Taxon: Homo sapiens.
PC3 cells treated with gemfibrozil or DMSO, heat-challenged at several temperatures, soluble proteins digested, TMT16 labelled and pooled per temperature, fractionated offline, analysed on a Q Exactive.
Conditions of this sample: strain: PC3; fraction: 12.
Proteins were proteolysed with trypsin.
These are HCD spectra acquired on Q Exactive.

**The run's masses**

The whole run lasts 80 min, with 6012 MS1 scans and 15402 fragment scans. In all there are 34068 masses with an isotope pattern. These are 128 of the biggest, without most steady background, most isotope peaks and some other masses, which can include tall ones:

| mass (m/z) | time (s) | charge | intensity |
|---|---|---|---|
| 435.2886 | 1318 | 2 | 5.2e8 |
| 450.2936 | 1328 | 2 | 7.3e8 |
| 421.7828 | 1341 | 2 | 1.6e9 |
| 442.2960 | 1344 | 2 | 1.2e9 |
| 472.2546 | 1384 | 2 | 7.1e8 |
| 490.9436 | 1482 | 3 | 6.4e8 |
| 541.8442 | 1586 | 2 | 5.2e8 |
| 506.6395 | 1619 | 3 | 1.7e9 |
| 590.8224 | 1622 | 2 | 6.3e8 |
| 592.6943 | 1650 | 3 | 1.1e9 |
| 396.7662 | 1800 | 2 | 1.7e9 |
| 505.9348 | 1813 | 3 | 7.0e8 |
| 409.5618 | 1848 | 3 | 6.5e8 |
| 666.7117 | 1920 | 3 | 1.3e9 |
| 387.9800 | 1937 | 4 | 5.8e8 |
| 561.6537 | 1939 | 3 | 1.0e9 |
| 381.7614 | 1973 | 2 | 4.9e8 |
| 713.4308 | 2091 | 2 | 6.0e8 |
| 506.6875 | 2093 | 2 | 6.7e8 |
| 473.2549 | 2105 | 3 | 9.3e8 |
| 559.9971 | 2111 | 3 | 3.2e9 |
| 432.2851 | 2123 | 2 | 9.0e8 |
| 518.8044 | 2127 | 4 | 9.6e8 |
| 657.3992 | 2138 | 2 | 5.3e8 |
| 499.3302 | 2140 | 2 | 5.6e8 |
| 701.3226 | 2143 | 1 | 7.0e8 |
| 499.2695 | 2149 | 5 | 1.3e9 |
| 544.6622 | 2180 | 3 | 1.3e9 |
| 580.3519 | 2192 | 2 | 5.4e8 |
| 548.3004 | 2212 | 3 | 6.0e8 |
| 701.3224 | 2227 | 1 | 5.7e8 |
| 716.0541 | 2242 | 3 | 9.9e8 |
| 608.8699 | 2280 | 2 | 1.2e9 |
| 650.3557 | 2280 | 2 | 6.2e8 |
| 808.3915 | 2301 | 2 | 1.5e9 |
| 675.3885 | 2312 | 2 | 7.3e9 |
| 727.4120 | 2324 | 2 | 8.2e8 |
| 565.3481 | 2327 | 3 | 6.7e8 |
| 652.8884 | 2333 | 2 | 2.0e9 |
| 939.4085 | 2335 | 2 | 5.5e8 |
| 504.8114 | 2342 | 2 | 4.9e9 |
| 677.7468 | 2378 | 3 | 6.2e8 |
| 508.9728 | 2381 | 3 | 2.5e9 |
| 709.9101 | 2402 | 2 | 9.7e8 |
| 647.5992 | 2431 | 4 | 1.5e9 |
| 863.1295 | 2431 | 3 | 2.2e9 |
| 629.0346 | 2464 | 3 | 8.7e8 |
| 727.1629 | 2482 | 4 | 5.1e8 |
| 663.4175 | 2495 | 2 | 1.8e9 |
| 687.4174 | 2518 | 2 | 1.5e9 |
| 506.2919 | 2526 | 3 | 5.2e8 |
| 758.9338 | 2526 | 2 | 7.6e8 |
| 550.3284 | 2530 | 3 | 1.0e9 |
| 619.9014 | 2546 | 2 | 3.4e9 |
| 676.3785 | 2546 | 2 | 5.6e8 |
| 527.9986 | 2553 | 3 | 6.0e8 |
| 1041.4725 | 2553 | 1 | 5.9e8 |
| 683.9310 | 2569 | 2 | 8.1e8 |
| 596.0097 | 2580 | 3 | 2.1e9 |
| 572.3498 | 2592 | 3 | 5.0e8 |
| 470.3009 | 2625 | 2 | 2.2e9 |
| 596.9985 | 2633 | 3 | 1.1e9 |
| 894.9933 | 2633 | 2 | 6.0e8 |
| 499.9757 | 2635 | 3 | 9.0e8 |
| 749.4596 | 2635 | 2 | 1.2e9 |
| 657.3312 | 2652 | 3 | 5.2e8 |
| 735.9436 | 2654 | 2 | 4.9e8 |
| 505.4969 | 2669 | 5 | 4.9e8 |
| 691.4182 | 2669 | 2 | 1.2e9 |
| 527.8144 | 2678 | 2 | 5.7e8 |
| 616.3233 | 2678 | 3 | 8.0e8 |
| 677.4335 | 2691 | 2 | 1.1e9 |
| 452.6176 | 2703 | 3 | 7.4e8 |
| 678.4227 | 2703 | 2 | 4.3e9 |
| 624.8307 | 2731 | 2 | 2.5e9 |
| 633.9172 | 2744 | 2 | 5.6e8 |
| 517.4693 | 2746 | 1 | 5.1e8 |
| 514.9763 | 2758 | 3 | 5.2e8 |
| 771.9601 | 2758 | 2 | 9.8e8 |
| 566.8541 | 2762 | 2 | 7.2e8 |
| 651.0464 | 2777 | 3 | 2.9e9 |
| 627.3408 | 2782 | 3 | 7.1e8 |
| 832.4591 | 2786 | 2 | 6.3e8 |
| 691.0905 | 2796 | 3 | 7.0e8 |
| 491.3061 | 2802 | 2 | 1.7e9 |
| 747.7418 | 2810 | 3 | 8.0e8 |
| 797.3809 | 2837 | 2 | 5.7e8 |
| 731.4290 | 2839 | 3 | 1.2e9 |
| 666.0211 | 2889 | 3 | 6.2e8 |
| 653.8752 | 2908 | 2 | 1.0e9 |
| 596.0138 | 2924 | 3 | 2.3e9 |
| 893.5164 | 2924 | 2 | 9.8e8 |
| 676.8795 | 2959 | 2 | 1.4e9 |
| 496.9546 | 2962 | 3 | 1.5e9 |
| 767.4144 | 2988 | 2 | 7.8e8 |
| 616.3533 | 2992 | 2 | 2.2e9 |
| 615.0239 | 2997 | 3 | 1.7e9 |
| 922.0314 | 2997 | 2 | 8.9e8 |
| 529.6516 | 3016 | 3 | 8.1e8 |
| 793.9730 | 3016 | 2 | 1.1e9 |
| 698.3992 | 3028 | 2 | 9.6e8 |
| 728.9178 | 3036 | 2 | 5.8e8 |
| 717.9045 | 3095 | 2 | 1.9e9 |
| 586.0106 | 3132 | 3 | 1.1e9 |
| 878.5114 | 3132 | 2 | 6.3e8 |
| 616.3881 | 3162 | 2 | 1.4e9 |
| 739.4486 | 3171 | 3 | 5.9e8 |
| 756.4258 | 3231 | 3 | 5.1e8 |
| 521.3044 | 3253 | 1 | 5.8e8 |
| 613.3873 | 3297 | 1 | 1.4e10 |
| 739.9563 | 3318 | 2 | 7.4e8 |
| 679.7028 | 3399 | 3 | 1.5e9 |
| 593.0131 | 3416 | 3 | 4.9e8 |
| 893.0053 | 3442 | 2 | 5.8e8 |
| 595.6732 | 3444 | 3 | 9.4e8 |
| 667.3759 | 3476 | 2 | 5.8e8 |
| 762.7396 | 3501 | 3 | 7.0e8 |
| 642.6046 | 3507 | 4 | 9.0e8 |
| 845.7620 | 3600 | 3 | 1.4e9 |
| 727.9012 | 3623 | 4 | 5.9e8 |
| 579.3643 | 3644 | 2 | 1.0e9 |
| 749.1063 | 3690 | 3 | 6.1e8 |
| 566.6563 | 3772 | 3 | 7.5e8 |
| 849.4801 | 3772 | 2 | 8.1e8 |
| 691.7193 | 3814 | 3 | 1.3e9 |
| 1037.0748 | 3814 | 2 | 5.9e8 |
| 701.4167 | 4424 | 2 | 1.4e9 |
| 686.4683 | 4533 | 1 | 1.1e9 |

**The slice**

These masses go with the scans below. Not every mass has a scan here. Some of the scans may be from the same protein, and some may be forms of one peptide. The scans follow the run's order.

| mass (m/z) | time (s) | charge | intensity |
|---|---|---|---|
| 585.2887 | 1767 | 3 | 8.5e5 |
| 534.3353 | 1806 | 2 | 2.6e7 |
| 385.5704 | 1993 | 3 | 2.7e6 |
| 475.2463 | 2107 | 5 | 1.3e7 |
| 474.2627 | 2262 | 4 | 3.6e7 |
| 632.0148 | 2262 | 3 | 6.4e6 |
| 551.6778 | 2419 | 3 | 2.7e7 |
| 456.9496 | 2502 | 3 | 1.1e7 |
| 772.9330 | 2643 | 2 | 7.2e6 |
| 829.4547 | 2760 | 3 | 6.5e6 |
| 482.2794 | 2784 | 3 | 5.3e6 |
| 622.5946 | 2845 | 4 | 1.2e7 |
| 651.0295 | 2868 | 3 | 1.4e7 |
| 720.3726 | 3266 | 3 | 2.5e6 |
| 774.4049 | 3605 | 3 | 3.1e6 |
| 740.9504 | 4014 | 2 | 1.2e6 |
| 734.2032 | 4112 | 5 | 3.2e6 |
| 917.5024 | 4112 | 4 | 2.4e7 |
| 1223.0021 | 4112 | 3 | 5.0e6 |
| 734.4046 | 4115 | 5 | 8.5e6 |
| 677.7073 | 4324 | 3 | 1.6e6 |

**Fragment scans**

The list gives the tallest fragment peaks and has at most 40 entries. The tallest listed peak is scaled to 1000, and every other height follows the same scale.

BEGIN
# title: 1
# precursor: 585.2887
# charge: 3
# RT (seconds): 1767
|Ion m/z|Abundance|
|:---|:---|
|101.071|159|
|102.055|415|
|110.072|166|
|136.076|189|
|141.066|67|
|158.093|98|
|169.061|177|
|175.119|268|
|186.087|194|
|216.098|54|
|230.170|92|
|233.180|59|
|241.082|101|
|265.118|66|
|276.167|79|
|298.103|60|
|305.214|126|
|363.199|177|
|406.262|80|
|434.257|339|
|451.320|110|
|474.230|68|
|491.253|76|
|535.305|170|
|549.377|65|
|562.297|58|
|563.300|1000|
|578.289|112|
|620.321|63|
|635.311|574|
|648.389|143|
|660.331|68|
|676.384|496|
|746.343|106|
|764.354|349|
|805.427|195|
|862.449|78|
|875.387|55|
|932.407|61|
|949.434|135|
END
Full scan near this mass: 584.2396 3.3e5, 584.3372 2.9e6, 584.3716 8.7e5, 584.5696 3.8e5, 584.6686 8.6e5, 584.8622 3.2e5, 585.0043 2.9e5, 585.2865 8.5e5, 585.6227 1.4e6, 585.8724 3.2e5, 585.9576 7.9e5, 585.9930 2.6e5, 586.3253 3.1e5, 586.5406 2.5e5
Best match: [TMTpro]-EELEGQEGSQSTR, very strong, 99%
Protein: Coiled-coil domain-containing protein 9B (CCDC9B, Q6ZUT6)
Matched peaks:
imm(Q)	101.071
imm(E)	102.055
y1-NH3	158.093
y1	175.119
int(GQ)	186.087
int(SQ)	216.098
y2	276.167
whole tag	305.214
y3	363.199
a1	406.262
b1	434.257
y4-NH3	474.230
y4	491.253
a2	535.305
b2	563.300
y5	578.289
y6	635.311
a3	648.389
b3	676.384
y7-H2O	746.343
y7	764.354
b4	805.427
b5	862.449
y8-NH3	875.387
y9-NH3	932.407
y9	949.434

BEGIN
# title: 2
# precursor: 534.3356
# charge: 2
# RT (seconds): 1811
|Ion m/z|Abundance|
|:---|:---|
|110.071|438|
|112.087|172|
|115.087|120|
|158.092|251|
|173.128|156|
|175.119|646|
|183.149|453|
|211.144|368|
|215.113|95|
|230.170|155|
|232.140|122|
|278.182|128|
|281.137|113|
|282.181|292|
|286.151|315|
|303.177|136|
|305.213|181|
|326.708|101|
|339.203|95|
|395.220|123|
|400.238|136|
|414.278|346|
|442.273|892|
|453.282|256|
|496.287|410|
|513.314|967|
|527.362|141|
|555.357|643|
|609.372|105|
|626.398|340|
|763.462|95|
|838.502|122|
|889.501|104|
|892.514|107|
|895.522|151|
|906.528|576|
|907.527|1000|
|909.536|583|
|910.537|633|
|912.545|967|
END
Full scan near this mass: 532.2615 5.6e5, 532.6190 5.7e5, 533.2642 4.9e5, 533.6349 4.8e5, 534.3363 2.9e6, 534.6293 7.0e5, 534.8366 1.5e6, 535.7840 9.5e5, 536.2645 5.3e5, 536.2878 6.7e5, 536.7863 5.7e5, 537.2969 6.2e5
Best match: [TMTpro]-HIPIAGR, strong, 95%
Protein: Actin-related protein 3 (ACTR3, P61158) (or a close relative)
Matched peaks:
imm(H)	110.071
imm(R-NH3)	112.087
y1-NH3	158.092
y1	175.119
int(IP-CO)	183.149
int(IP)	211.144
y2-NH3	215.113
y2	232.140
int(PIA)	282.181
y3-NH3	286.151
y3	303.177
whole tag	305.213
int(PIAG)	339.203
a1	414.278
b1	442.273
y5-NH3	496.287
y5	513.314
a2	527.362
b2	555.357
y6-NH3	609.372
y6	626.398

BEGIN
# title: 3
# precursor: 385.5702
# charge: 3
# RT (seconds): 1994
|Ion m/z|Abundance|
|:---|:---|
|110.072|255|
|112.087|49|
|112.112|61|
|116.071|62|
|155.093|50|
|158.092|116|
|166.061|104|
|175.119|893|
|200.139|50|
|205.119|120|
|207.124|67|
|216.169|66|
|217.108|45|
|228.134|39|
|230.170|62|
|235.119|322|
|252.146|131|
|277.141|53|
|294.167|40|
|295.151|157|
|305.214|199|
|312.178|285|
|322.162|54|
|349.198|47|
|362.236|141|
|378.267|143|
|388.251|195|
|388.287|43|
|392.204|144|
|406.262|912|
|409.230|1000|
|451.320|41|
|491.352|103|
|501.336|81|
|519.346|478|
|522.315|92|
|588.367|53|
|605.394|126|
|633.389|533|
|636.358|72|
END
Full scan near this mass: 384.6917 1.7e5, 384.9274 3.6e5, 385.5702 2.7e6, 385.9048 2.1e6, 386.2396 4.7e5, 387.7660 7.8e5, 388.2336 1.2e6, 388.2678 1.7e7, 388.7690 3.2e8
Best match: [TMTpro]-TLNLPHR, very strong, 99%
Protein: tRNA (adenine(58)-N(1))-methyltransferase catalytic subunit TRMT61A (TRMT61A, Q96FX7)
Matched peaks:
imm(H)	110.072
imm(R-NH3)	112.087
y1-NH3	158.092
y1	175.119
int(LN-CO)	200.139
y3++	205.119
int(PH-CO)	207.124
int(LN)	228.134
int(PH)	235.119
y2-H2O	294.167
y2-NH3	295.151
whole tag	305.214
y2	312.178
a1	378.267
y3-NH3	392.204
b1	406.262
y3	409.230
a2	491.352
b2-H2O	501.336
b2	519.346
y4	522.315
a3	605.394
b3	633.389
y5	636.358

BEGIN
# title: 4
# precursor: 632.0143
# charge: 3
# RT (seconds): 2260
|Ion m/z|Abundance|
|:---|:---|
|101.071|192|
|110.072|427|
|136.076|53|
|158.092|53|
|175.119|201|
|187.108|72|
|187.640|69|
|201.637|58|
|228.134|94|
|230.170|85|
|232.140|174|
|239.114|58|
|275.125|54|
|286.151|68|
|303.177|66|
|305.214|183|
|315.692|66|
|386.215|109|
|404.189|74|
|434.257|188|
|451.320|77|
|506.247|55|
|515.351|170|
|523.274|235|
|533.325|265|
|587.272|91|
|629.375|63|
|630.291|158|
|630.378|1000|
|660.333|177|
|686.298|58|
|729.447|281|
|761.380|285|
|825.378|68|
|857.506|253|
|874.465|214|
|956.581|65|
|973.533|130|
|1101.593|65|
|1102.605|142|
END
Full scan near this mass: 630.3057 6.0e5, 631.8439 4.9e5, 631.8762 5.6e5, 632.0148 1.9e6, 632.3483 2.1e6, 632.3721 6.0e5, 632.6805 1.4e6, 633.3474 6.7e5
Best match: [TMTpro]-PIDVQVITHHM[Oxidation]QR, very strong, 99%
Protein: Actin-related protein 3 (ACTR3, P61158)
Matched peaks:
imm(Q)	101.071
imm(H)	110.072
y1-NH3	158.092
y1	175.119
int(VQ)	228.134
int(TH)	239.114
int(HH)	275.125
y2-NH3	286.151
y2	303.177
whole tag	305.214
y3-CH4SO	386.215
y6-H2O++	404.189
b2	515.351
y4-CH4SO	523.274
y4	587.272
b3	630.378
y5-CH4SO	660.333
b4	729.447
y6-CH4SO	761.380
y6	825.378
b5	857.506
y7-CH4SO	874.465
b6	956.581
y8-CH4SO	973.533
y9-CH4SO	1101.593

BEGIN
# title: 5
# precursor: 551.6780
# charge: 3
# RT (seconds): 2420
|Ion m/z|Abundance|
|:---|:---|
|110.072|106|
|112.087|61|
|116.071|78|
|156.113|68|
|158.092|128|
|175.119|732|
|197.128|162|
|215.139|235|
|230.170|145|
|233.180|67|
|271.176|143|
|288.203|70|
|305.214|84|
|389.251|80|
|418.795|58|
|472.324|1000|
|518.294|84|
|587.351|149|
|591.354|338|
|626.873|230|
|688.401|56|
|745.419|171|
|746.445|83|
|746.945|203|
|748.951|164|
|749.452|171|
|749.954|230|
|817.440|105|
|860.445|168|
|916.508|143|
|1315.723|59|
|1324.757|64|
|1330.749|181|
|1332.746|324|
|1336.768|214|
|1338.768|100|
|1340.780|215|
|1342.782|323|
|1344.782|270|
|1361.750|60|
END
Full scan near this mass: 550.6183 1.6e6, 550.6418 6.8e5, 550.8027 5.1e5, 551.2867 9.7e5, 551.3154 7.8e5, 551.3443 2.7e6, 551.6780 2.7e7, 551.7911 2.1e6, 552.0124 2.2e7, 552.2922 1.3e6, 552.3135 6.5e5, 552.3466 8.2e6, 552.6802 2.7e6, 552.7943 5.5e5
Best match: [TMTpro]-K[TMTpro]VTEDALIR, very strong, 99%
Protein: 2',5'-phosphodiesterase 12 (PDE12, Q6L8Q7)
Matched peaks:
imm(R-NH3)	112.087
y1-NH3	158.092
y1	175.119
y2-NH3	271.176
y2	288.203
whole tag	305.214
b2++	418.795
y4	472.324
y5	587.351
b5++	591.354
b6++	626.873
y7	817.440
y8	916.508

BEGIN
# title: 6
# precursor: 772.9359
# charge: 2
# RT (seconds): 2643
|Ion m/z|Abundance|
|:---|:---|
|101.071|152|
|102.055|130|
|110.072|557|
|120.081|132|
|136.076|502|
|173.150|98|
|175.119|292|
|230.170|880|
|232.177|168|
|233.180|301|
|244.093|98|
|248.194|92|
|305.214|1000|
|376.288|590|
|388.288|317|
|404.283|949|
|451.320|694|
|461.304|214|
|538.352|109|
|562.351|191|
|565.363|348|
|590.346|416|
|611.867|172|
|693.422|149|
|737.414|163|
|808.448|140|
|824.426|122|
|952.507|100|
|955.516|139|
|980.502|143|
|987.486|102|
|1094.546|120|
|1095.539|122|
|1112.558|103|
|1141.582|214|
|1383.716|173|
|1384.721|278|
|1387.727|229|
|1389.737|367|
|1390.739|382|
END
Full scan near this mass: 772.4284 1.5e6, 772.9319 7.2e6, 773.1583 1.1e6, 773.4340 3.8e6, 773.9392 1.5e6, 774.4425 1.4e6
Best match: unidentified

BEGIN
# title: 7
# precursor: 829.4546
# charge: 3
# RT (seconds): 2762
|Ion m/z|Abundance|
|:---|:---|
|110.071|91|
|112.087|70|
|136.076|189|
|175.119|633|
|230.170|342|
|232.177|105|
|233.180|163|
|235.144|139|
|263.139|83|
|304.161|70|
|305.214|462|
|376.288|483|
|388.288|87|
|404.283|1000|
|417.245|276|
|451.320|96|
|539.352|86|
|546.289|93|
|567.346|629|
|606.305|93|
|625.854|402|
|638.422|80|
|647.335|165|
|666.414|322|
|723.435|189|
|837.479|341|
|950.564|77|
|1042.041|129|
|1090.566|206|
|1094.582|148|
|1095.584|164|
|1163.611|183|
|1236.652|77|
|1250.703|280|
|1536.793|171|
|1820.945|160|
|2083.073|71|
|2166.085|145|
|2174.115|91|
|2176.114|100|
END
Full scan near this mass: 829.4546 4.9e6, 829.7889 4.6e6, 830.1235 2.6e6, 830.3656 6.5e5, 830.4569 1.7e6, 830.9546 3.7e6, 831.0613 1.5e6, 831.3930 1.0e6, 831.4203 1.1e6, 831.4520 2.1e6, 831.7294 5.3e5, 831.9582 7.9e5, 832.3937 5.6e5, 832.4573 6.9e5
Best match: [TMTpro]-VYVGNLGNN[Deamidated]GNK[TMTpro]TELER, very strong, 98%
Protein: Serine/arginine-rich splicing factor 3 (SRSF3, P84103)
Matched peaks:
imm(R-NH3)	112.087
imm(Y)	136.076
y1	175.119
int(YV-CO)	235.144
int(YV)	263.139
y2	304.161
whole tag	305.214
a1	376.288
b1	404.283
y3	417.245
a2	539.352
y4	546.289
b2	567.346
y8++	625.854
a3	638.422
y5	647.335
b3	666.414
b4	723.435
b5	837.479
b6	950.564
y16++	1042.041
b9	1236.652
y8	1250.703
y11	1536.793
y14	1820.945
y16	2083.073

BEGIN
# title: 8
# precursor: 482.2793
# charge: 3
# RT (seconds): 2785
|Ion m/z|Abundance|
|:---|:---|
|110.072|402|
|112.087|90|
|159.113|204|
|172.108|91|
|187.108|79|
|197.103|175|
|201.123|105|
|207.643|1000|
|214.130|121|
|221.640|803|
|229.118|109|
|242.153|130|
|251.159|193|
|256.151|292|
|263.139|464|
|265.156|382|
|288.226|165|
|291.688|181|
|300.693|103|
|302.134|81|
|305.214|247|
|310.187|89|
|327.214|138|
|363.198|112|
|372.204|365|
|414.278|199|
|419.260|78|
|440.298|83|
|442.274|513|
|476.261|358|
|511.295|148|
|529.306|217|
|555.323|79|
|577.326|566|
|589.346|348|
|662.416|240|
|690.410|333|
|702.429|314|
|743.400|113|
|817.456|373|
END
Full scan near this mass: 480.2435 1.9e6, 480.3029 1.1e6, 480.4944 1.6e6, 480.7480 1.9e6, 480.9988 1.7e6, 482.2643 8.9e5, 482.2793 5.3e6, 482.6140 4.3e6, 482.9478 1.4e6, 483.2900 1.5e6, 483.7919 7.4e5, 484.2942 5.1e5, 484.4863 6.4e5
Best match: [TMTpro]-HSVDLIGRPF, very strong, 99%
Protein: tRNA (adenine(58)-N(1))-methyltransferase catalytic subunit TRMT61A (TRMT61A, Q96FX7)
Matched peaks:
imm(H)	110.072
imm(R-NH3)	112.087
int(SV-CO)	159.113
int(SV)	187.108
int(DL-CO)	201.123
int(GR)	214.130
b1++	221.640
int(DL)	229.118
b2-H2O++	256.151
y2	263.139
b2++	265.156
int(SVD)	302.134
whole tag	305.214
int(IGR)	327.214
b4-H2O++	363.198
b4++	372.204
a1	414.278
int(LIGR)	440.298
b1	442.274
y4	476.261
b2-H2O	511.295
b2	529.306
y5	589.346
y6	702.429
b4	743.400
y7	817.456

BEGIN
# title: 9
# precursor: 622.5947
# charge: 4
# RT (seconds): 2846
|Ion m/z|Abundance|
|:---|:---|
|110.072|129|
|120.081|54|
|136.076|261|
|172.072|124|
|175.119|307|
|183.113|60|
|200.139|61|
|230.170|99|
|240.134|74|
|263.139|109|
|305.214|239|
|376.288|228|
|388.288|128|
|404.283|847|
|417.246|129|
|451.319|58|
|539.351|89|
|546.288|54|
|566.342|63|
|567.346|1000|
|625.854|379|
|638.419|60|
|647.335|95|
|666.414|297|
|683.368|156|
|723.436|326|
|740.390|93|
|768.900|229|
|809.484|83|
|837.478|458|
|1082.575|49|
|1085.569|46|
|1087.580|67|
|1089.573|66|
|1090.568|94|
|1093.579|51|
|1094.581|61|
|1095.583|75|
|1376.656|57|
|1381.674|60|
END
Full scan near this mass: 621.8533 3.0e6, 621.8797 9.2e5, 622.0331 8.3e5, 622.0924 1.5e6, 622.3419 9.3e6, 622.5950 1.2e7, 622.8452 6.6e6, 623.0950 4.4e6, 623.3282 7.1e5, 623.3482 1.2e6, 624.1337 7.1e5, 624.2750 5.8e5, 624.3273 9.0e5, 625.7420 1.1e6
Best match: [TMTpro]-VYVGNLGNN[Deamidated]GNK[TMTpro]TELER via the M+1 peak, strong, 90%
Protein: Serine/arginine-rich splicing factor 3 (SRSF3, P84103)
Matched peaks:
imm(Y)	136.076
int(GN)	172.072
y1	175.119
int(YV)	263.139
whole tag	305.214
a1	376.288
b1	404.283
y3	417.246
a2	539.351
y4	546.288
b2	567.346
y8++	625.854
a3	638.419
y5	647.335
b3	666.414
y9++	683.368
b4	723.436
y10++	740.390
y11++	768.900
a5	809.484
b5	837.478

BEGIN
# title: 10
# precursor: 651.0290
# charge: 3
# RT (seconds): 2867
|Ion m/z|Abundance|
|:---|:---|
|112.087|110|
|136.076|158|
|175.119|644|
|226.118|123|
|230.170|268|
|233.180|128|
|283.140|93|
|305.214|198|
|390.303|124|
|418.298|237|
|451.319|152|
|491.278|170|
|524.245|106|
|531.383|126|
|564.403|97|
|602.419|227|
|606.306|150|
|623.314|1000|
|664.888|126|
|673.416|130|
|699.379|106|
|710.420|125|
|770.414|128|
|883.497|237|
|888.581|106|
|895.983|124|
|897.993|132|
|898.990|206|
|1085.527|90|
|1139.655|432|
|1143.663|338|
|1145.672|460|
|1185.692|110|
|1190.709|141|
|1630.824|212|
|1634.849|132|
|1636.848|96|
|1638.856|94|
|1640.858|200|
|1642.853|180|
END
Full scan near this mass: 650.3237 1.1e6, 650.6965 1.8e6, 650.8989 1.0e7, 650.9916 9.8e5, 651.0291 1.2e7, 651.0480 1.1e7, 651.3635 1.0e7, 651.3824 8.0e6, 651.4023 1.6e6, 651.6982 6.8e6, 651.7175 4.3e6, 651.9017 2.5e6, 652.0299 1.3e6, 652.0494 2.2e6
Best match: [TMTpro]-K[TMTpro]EFSIDVGYER, strong, 90%
Protein: Actin-related protein 3 (ACTR3, P61158)
Matched peaks:
imm(R-NH3)	112.087
imm(Y)	136.076
y1	175.119
whole tag	305.214
y4	524.245
y5	623.314
b6++	664.888
y9	1085.527

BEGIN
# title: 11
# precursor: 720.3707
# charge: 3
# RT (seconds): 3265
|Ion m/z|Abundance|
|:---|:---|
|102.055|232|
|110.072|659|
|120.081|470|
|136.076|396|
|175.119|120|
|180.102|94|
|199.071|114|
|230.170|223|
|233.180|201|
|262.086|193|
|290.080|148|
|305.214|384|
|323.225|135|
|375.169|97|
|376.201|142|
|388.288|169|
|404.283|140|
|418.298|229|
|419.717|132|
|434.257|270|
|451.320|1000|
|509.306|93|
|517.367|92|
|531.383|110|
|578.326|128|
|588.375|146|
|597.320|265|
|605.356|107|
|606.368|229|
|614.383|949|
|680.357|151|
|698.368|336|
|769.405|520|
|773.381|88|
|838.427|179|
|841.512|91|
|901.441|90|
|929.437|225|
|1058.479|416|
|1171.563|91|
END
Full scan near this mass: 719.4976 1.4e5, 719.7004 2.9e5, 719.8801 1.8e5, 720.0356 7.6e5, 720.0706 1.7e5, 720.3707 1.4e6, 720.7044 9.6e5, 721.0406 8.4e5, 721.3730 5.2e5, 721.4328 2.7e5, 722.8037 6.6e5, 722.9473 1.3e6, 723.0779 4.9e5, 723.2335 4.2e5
Best match: [TMTpro]-EYTAC[Carbamidomethyl]ELM[Oxidation]NIYK[TMTpro], very strong, 99%
Protein: Phenylalanine--tRNA ligase beta subunit (FARSB, Q9NSD9)
Matched peaks:
imm(E)	102.055
imm(Y)	136.076
int(M[Oxidation]N)	262.086
int(C[Carbamidomethyl]E)	290.080
whole tag	305.214
int(LM[Oxidation]N)	375.169
b1	434.257
y1	451.320
b2	597.320
y2	614.383
b3-H2O	680.357
b3	698.368
b4	769.405
y10-NH3++	773.381
y4	841.512
a5	901.441
b5	929.437
b6	1058.479
b7	1171.563

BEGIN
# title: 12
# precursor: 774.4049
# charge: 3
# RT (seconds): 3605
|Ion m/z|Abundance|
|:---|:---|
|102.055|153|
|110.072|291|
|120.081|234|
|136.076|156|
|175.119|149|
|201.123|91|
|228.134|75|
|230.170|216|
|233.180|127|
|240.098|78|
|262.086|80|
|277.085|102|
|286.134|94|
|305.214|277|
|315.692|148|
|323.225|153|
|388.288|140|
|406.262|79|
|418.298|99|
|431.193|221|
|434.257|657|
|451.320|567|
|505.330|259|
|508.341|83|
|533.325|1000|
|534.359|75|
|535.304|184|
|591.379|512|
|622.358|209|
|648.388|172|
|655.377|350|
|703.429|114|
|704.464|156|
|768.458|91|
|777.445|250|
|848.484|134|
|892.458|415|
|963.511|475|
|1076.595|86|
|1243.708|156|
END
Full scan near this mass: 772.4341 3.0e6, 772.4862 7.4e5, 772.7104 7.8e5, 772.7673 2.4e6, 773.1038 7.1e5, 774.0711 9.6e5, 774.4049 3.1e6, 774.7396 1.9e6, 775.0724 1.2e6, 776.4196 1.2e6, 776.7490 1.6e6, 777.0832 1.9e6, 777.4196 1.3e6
Best match: [TMTpro]-EVPFADLSNM[Oxidation]EIGM[Oxidation]K[TMTpro], very strong, 99%
Protein: Scaffold protein ILK (ILK, Q13418)
Matched peaks:
imm(E)	102.055
imm(F)	120.081
int(LS)	201.123
int(NM[Oxidation])	262.086
int(M[Oxidation]E)	277.085
whole tag	305.214
a1	406.262
int(PFAD)	431.193
b1	434.257
y1	451.320
a2	505.330
b2	533.325
y2-CH4SO	534.359
y3-CH4SO	591.379
y3	655.377
y4-CH4SO	704.464
y4	768.458
b4	777.445
b5	848.484
b6	963.511
b7	1076.595

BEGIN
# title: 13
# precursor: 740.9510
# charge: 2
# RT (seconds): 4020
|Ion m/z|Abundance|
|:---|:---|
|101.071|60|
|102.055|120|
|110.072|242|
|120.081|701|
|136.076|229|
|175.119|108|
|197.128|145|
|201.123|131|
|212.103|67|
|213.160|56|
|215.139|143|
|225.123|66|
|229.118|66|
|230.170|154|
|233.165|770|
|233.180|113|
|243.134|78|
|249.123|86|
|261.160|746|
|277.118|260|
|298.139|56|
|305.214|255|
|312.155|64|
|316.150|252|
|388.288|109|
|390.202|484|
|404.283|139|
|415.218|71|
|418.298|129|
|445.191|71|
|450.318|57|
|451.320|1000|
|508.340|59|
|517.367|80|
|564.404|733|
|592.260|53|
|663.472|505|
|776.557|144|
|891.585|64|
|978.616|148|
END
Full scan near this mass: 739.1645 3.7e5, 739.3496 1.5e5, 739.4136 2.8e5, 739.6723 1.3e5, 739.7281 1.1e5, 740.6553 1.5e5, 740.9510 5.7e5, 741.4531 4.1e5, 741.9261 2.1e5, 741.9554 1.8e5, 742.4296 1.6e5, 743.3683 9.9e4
Best match: LFEISDIVIK[TMTpro], very strong, 99%
Protein: Phenylalanine--tRNA ligase beta subunit (FARSB, Q9NSD9)
Matched peaks:
imm(E)	102.055
imm(F)	120.081
int(IS)	201.123
int(IV)	213.160
int(EI-CO)	215.139
int(EI-H2O)	225.123
int(DI)	229.118
a2	233.165
int(EI)	243.134
int(FE-CO)	249.123
b2	261.160
int(FE)	277.118
int(ISD-H2O)	298.139
whole tag	305.214
int(ISD)	316.150
b3	390.202
int(SDIV)	415.218
int(EISD)	445.191
y1	451.320
y2	564.404
y3	663.472
y4	776.557
y5	891.585
y6	978.616

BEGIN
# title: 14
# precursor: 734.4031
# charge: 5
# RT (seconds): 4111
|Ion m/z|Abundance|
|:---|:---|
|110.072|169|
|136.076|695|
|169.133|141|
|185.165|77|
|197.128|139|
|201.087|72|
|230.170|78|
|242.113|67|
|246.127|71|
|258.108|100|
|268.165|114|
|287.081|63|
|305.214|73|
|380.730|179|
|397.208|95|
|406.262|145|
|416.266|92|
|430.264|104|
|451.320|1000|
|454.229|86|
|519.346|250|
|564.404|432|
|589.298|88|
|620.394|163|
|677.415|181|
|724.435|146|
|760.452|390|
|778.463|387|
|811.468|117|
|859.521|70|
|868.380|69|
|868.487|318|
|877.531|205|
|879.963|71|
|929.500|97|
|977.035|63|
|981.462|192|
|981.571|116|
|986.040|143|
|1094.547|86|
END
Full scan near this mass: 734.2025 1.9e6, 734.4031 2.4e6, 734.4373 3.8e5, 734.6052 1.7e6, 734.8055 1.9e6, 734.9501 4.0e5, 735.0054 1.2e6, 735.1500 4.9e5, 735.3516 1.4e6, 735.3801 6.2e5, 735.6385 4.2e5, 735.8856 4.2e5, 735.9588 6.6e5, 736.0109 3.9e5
Best match: [TMTpro]-TLTGTVIDSGDGVTHVIPVAEGYVIGSC[Carbamidomethyl]IK[TMTpro] via the M+1 peak, very strong, 99%
Protein: Actin-related protein 3 (ACTR3, P61158)
Matched peaks:
imm(H)	110.072
imm(Y)	136.076
int(PV-CO)	169.133
int(PV)	197.128
int(AE)	201.087
int(AEG)	258.108
int(PVA)	268.165
whole tag	305.214
int(PVAE)	397.208
b1	406.262
y1	451.320
int(PVAEG)	454.229
b2	519.346
y2	564.404
b3	620.394
b4	677.415
y3	724.435
b5-H2O	760.452
b5	778.463
y4	811.468
b6-H2O	859.521
y5	868.487
b6	877.531
b15++	879.963
b16++	929.500
b17-H2O++	977.035
y6	981.571
b17++	986.040

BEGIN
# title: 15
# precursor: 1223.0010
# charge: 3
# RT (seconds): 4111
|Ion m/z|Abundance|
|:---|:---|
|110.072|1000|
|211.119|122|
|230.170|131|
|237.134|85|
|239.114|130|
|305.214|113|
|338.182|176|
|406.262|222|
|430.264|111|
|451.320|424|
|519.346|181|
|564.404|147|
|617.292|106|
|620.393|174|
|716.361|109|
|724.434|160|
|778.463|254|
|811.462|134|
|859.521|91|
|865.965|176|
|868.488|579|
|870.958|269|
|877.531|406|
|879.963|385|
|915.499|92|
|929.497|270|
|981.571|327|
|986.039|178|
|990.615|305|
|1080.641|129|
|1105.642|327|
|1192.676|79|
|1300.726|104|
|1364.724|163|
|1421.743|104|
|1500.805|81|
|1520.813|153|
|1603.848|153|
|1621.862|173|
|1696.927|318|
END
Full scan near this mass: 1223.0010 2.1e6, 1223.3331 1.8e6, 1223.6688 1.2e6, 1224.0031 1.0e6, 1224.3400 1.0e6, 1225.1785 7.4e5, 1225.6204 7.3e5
Best match: [TMTpro]-TLTGTVIDSGDGVTHVIPVAEGYVIGSC[Carbamidomethyl]IK[TMTpro], very strong, 99%
Protein: Actin-related protein 3 (ACTR3, P61158)
Matched peaks:
imm(H)	110.072
int(TH-CO)	211.119
int(HV)	237.134
int(TH)	239.114
whole tag	305.214
int(VTH)	338.182
b1	406.262
y1	451.320
b2	519.346
y2	564.404
int(PVAEGY)	617.292
b3	620.393
y3	724.434
b5	778.463
y4	811.462
b6-H2O	859.521
y5	868.488
b15-H2O++	870.958
b6	877.531
b15++	879.963
b16++	929.497
y6	981.571
b17++	986.039
b7	990.615
y7	1080.641
b8	1105.642
b9	1192.676
y9	1300.726
b11	1364.724
b12	1421.743
y11	1500.805
b13	1520.813
b14-H2O	1603.848
b14	1621.862
y13	1696.927

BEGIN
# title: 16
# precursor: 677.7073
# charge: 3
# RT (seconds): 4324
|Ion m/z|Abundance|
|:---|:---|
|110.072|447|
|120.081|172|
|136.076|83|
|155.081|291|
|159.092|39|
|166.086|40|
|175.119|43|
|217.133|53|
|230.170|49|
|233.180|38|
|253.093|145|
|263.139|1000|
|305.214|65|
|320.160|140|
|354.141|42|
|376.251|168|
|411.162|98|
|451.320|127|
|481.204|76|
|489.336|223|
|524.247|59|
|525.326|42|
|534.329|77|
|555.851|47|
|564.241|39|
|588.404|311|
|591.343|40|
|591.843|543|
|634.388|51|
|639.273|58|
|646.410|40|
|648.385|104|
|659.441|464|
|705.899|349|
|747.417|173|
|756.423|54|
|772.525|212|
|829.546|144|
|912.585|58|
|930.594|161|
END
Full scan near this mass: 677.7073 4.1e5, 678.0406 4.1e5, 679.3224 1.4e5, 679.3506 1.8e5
Best match: [TMTpro]-ALVAIGTHDLDTLSGPF, very strong, 99%
Protein: Phenylalanine--tRNA ligase beta subunit (FARSB, Q9NSD9)
Matched peaks:
imm(H)	110.072
imm(F)	120.081
int(GP)	155.081
y1	166.086
int(HD)	253.093
y2	263.139
whole tag	305.214
y3	320.160
int(THD)	354.141
b1	376.251
int(GTHD)	411.162
int(HDLD)	481.204
b2	489.336
b8-H2O++	525.326
b8++	534.329
b3	588.404
b9++	591.843
b10++	648.385
b4	659.441
b11++	705.899
b12-H2O++	747.417
b12++	756.423
b5	772.525
b6	829.546
b7-H2O	912.585
b7	930.594

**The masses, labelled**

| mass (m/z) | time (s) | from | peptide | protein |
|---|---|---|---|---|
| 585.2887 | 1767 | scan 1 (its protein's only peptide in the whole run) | [TMTpro]-EELEGQEGSQSTR | CCDC9B (rests on one peptide) |
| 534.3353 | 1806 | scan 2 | [TMTpro]-HIPIAGR | ACTR3 (or a close relative) |
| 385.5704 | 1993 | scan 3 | [TMTpro]-TLNLPHR | TRMT61A |
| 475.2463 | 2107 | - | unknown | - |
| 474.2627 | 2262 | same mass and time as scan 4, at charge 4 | [TMTpro]-PIDVQVITHHM[Oxidation]QR | ACTR3 |
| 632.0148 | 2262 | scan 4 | [TMTpro]-PIDVQVITHHM[Oxidation]QR | ACTR3 |
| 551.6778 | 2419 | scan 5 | [TMTpro]-K[TMTpro]VTEDALIR | PDE12 |
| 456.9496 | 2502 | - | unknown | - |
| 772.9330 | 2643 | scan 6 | unknown | - |
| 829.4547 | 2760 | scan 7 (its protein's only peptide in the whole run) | [TMTpro]-VYVGNLGNN[Deamidated]GNK[TMTpro]TELER | SRSF3 (rests on one peptide) |
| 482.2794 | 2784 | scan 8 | [TMTpro]-HSVDLIGRPF | TRMT61A |
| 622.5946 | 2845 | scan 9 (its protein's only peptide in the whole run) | [TMTpro]-VYVGNLGNN[Deamidated]GNK[TMTpro]TELER via the M+1 peak | SRSF3 (rests on one peptide) |
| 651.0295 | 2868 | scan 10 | [TMTpro]-K[TMTpro]EFSIDVGYER | ACTR3 |
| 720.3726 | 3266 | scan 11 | [TMTpro]-EYTAC[Carbamidomethyl]ELM[Oxidation]NIYK[TMTpro] | FARSB |
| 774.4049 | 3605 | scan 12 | [TMTpro]-EVPFADLSNM[Oxidation]EIGM[Oxidation]K[TMTpro] | ILK |
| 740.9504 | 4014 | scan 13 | LFEISDIVIK[TMTpro] | FARSB |
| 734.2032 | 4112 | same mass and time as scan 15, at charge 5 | [TMTpro]-TLTGTVIDSGDGVTHVIPVAEGYVIGSC[Carbamidomethyl]IK[TMTpro] | ACTR3 |
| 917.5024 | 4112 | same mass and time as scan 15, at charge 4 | [TMTpro]-TLTGTVIDSGDGVTHVIPVAEGYVIGSC[Carbamidomethyl]IK[TMTpro] | ACTR3 |
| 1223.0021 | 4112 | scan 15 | [TMTpro]-TLTGTVIDSGDGVTHVIPVAEGYVIGSC[Carbamidomethyl]IK[TMTpro] | ACTR3 |
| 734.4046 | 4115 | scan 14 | [TMTpro]-TLTGTVIDSGDGVTHVIPVAEGYVIGSC[Carbamidomethyl]IK[TMTpro] via the M+1 peak | ACTR3 |
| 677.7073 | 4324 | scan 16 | [TMTpro]-ALVAIGTHDLDTLSGPF | FARSB |

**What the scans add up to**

- Scans 2, 4, 10, 14 and 15: 4 peptides of Actin-related protein 3 (ACTR3, P61158). These scans cover residues 162-198, 265-275 and 362-374 of its 418 residues. 1 of the peptides could also come from a close relative.
- Scans 3 and 8: 2 peptides of tRNA (adenine(58)-N(1))-methyltransferase catalytic subunit TRMT61A (TRMT61A, Q96FX7). These scans cover residues 45-54 and 77-83 of its 289 residues.
- Scans 11, 13 and 16: 3 peptides of Phenylalanine--tRNA ligase beta subunit (FARSB, Q9NSD9). These scans cover residues 155-171, 191-202 and 474-483 of its 589 residues.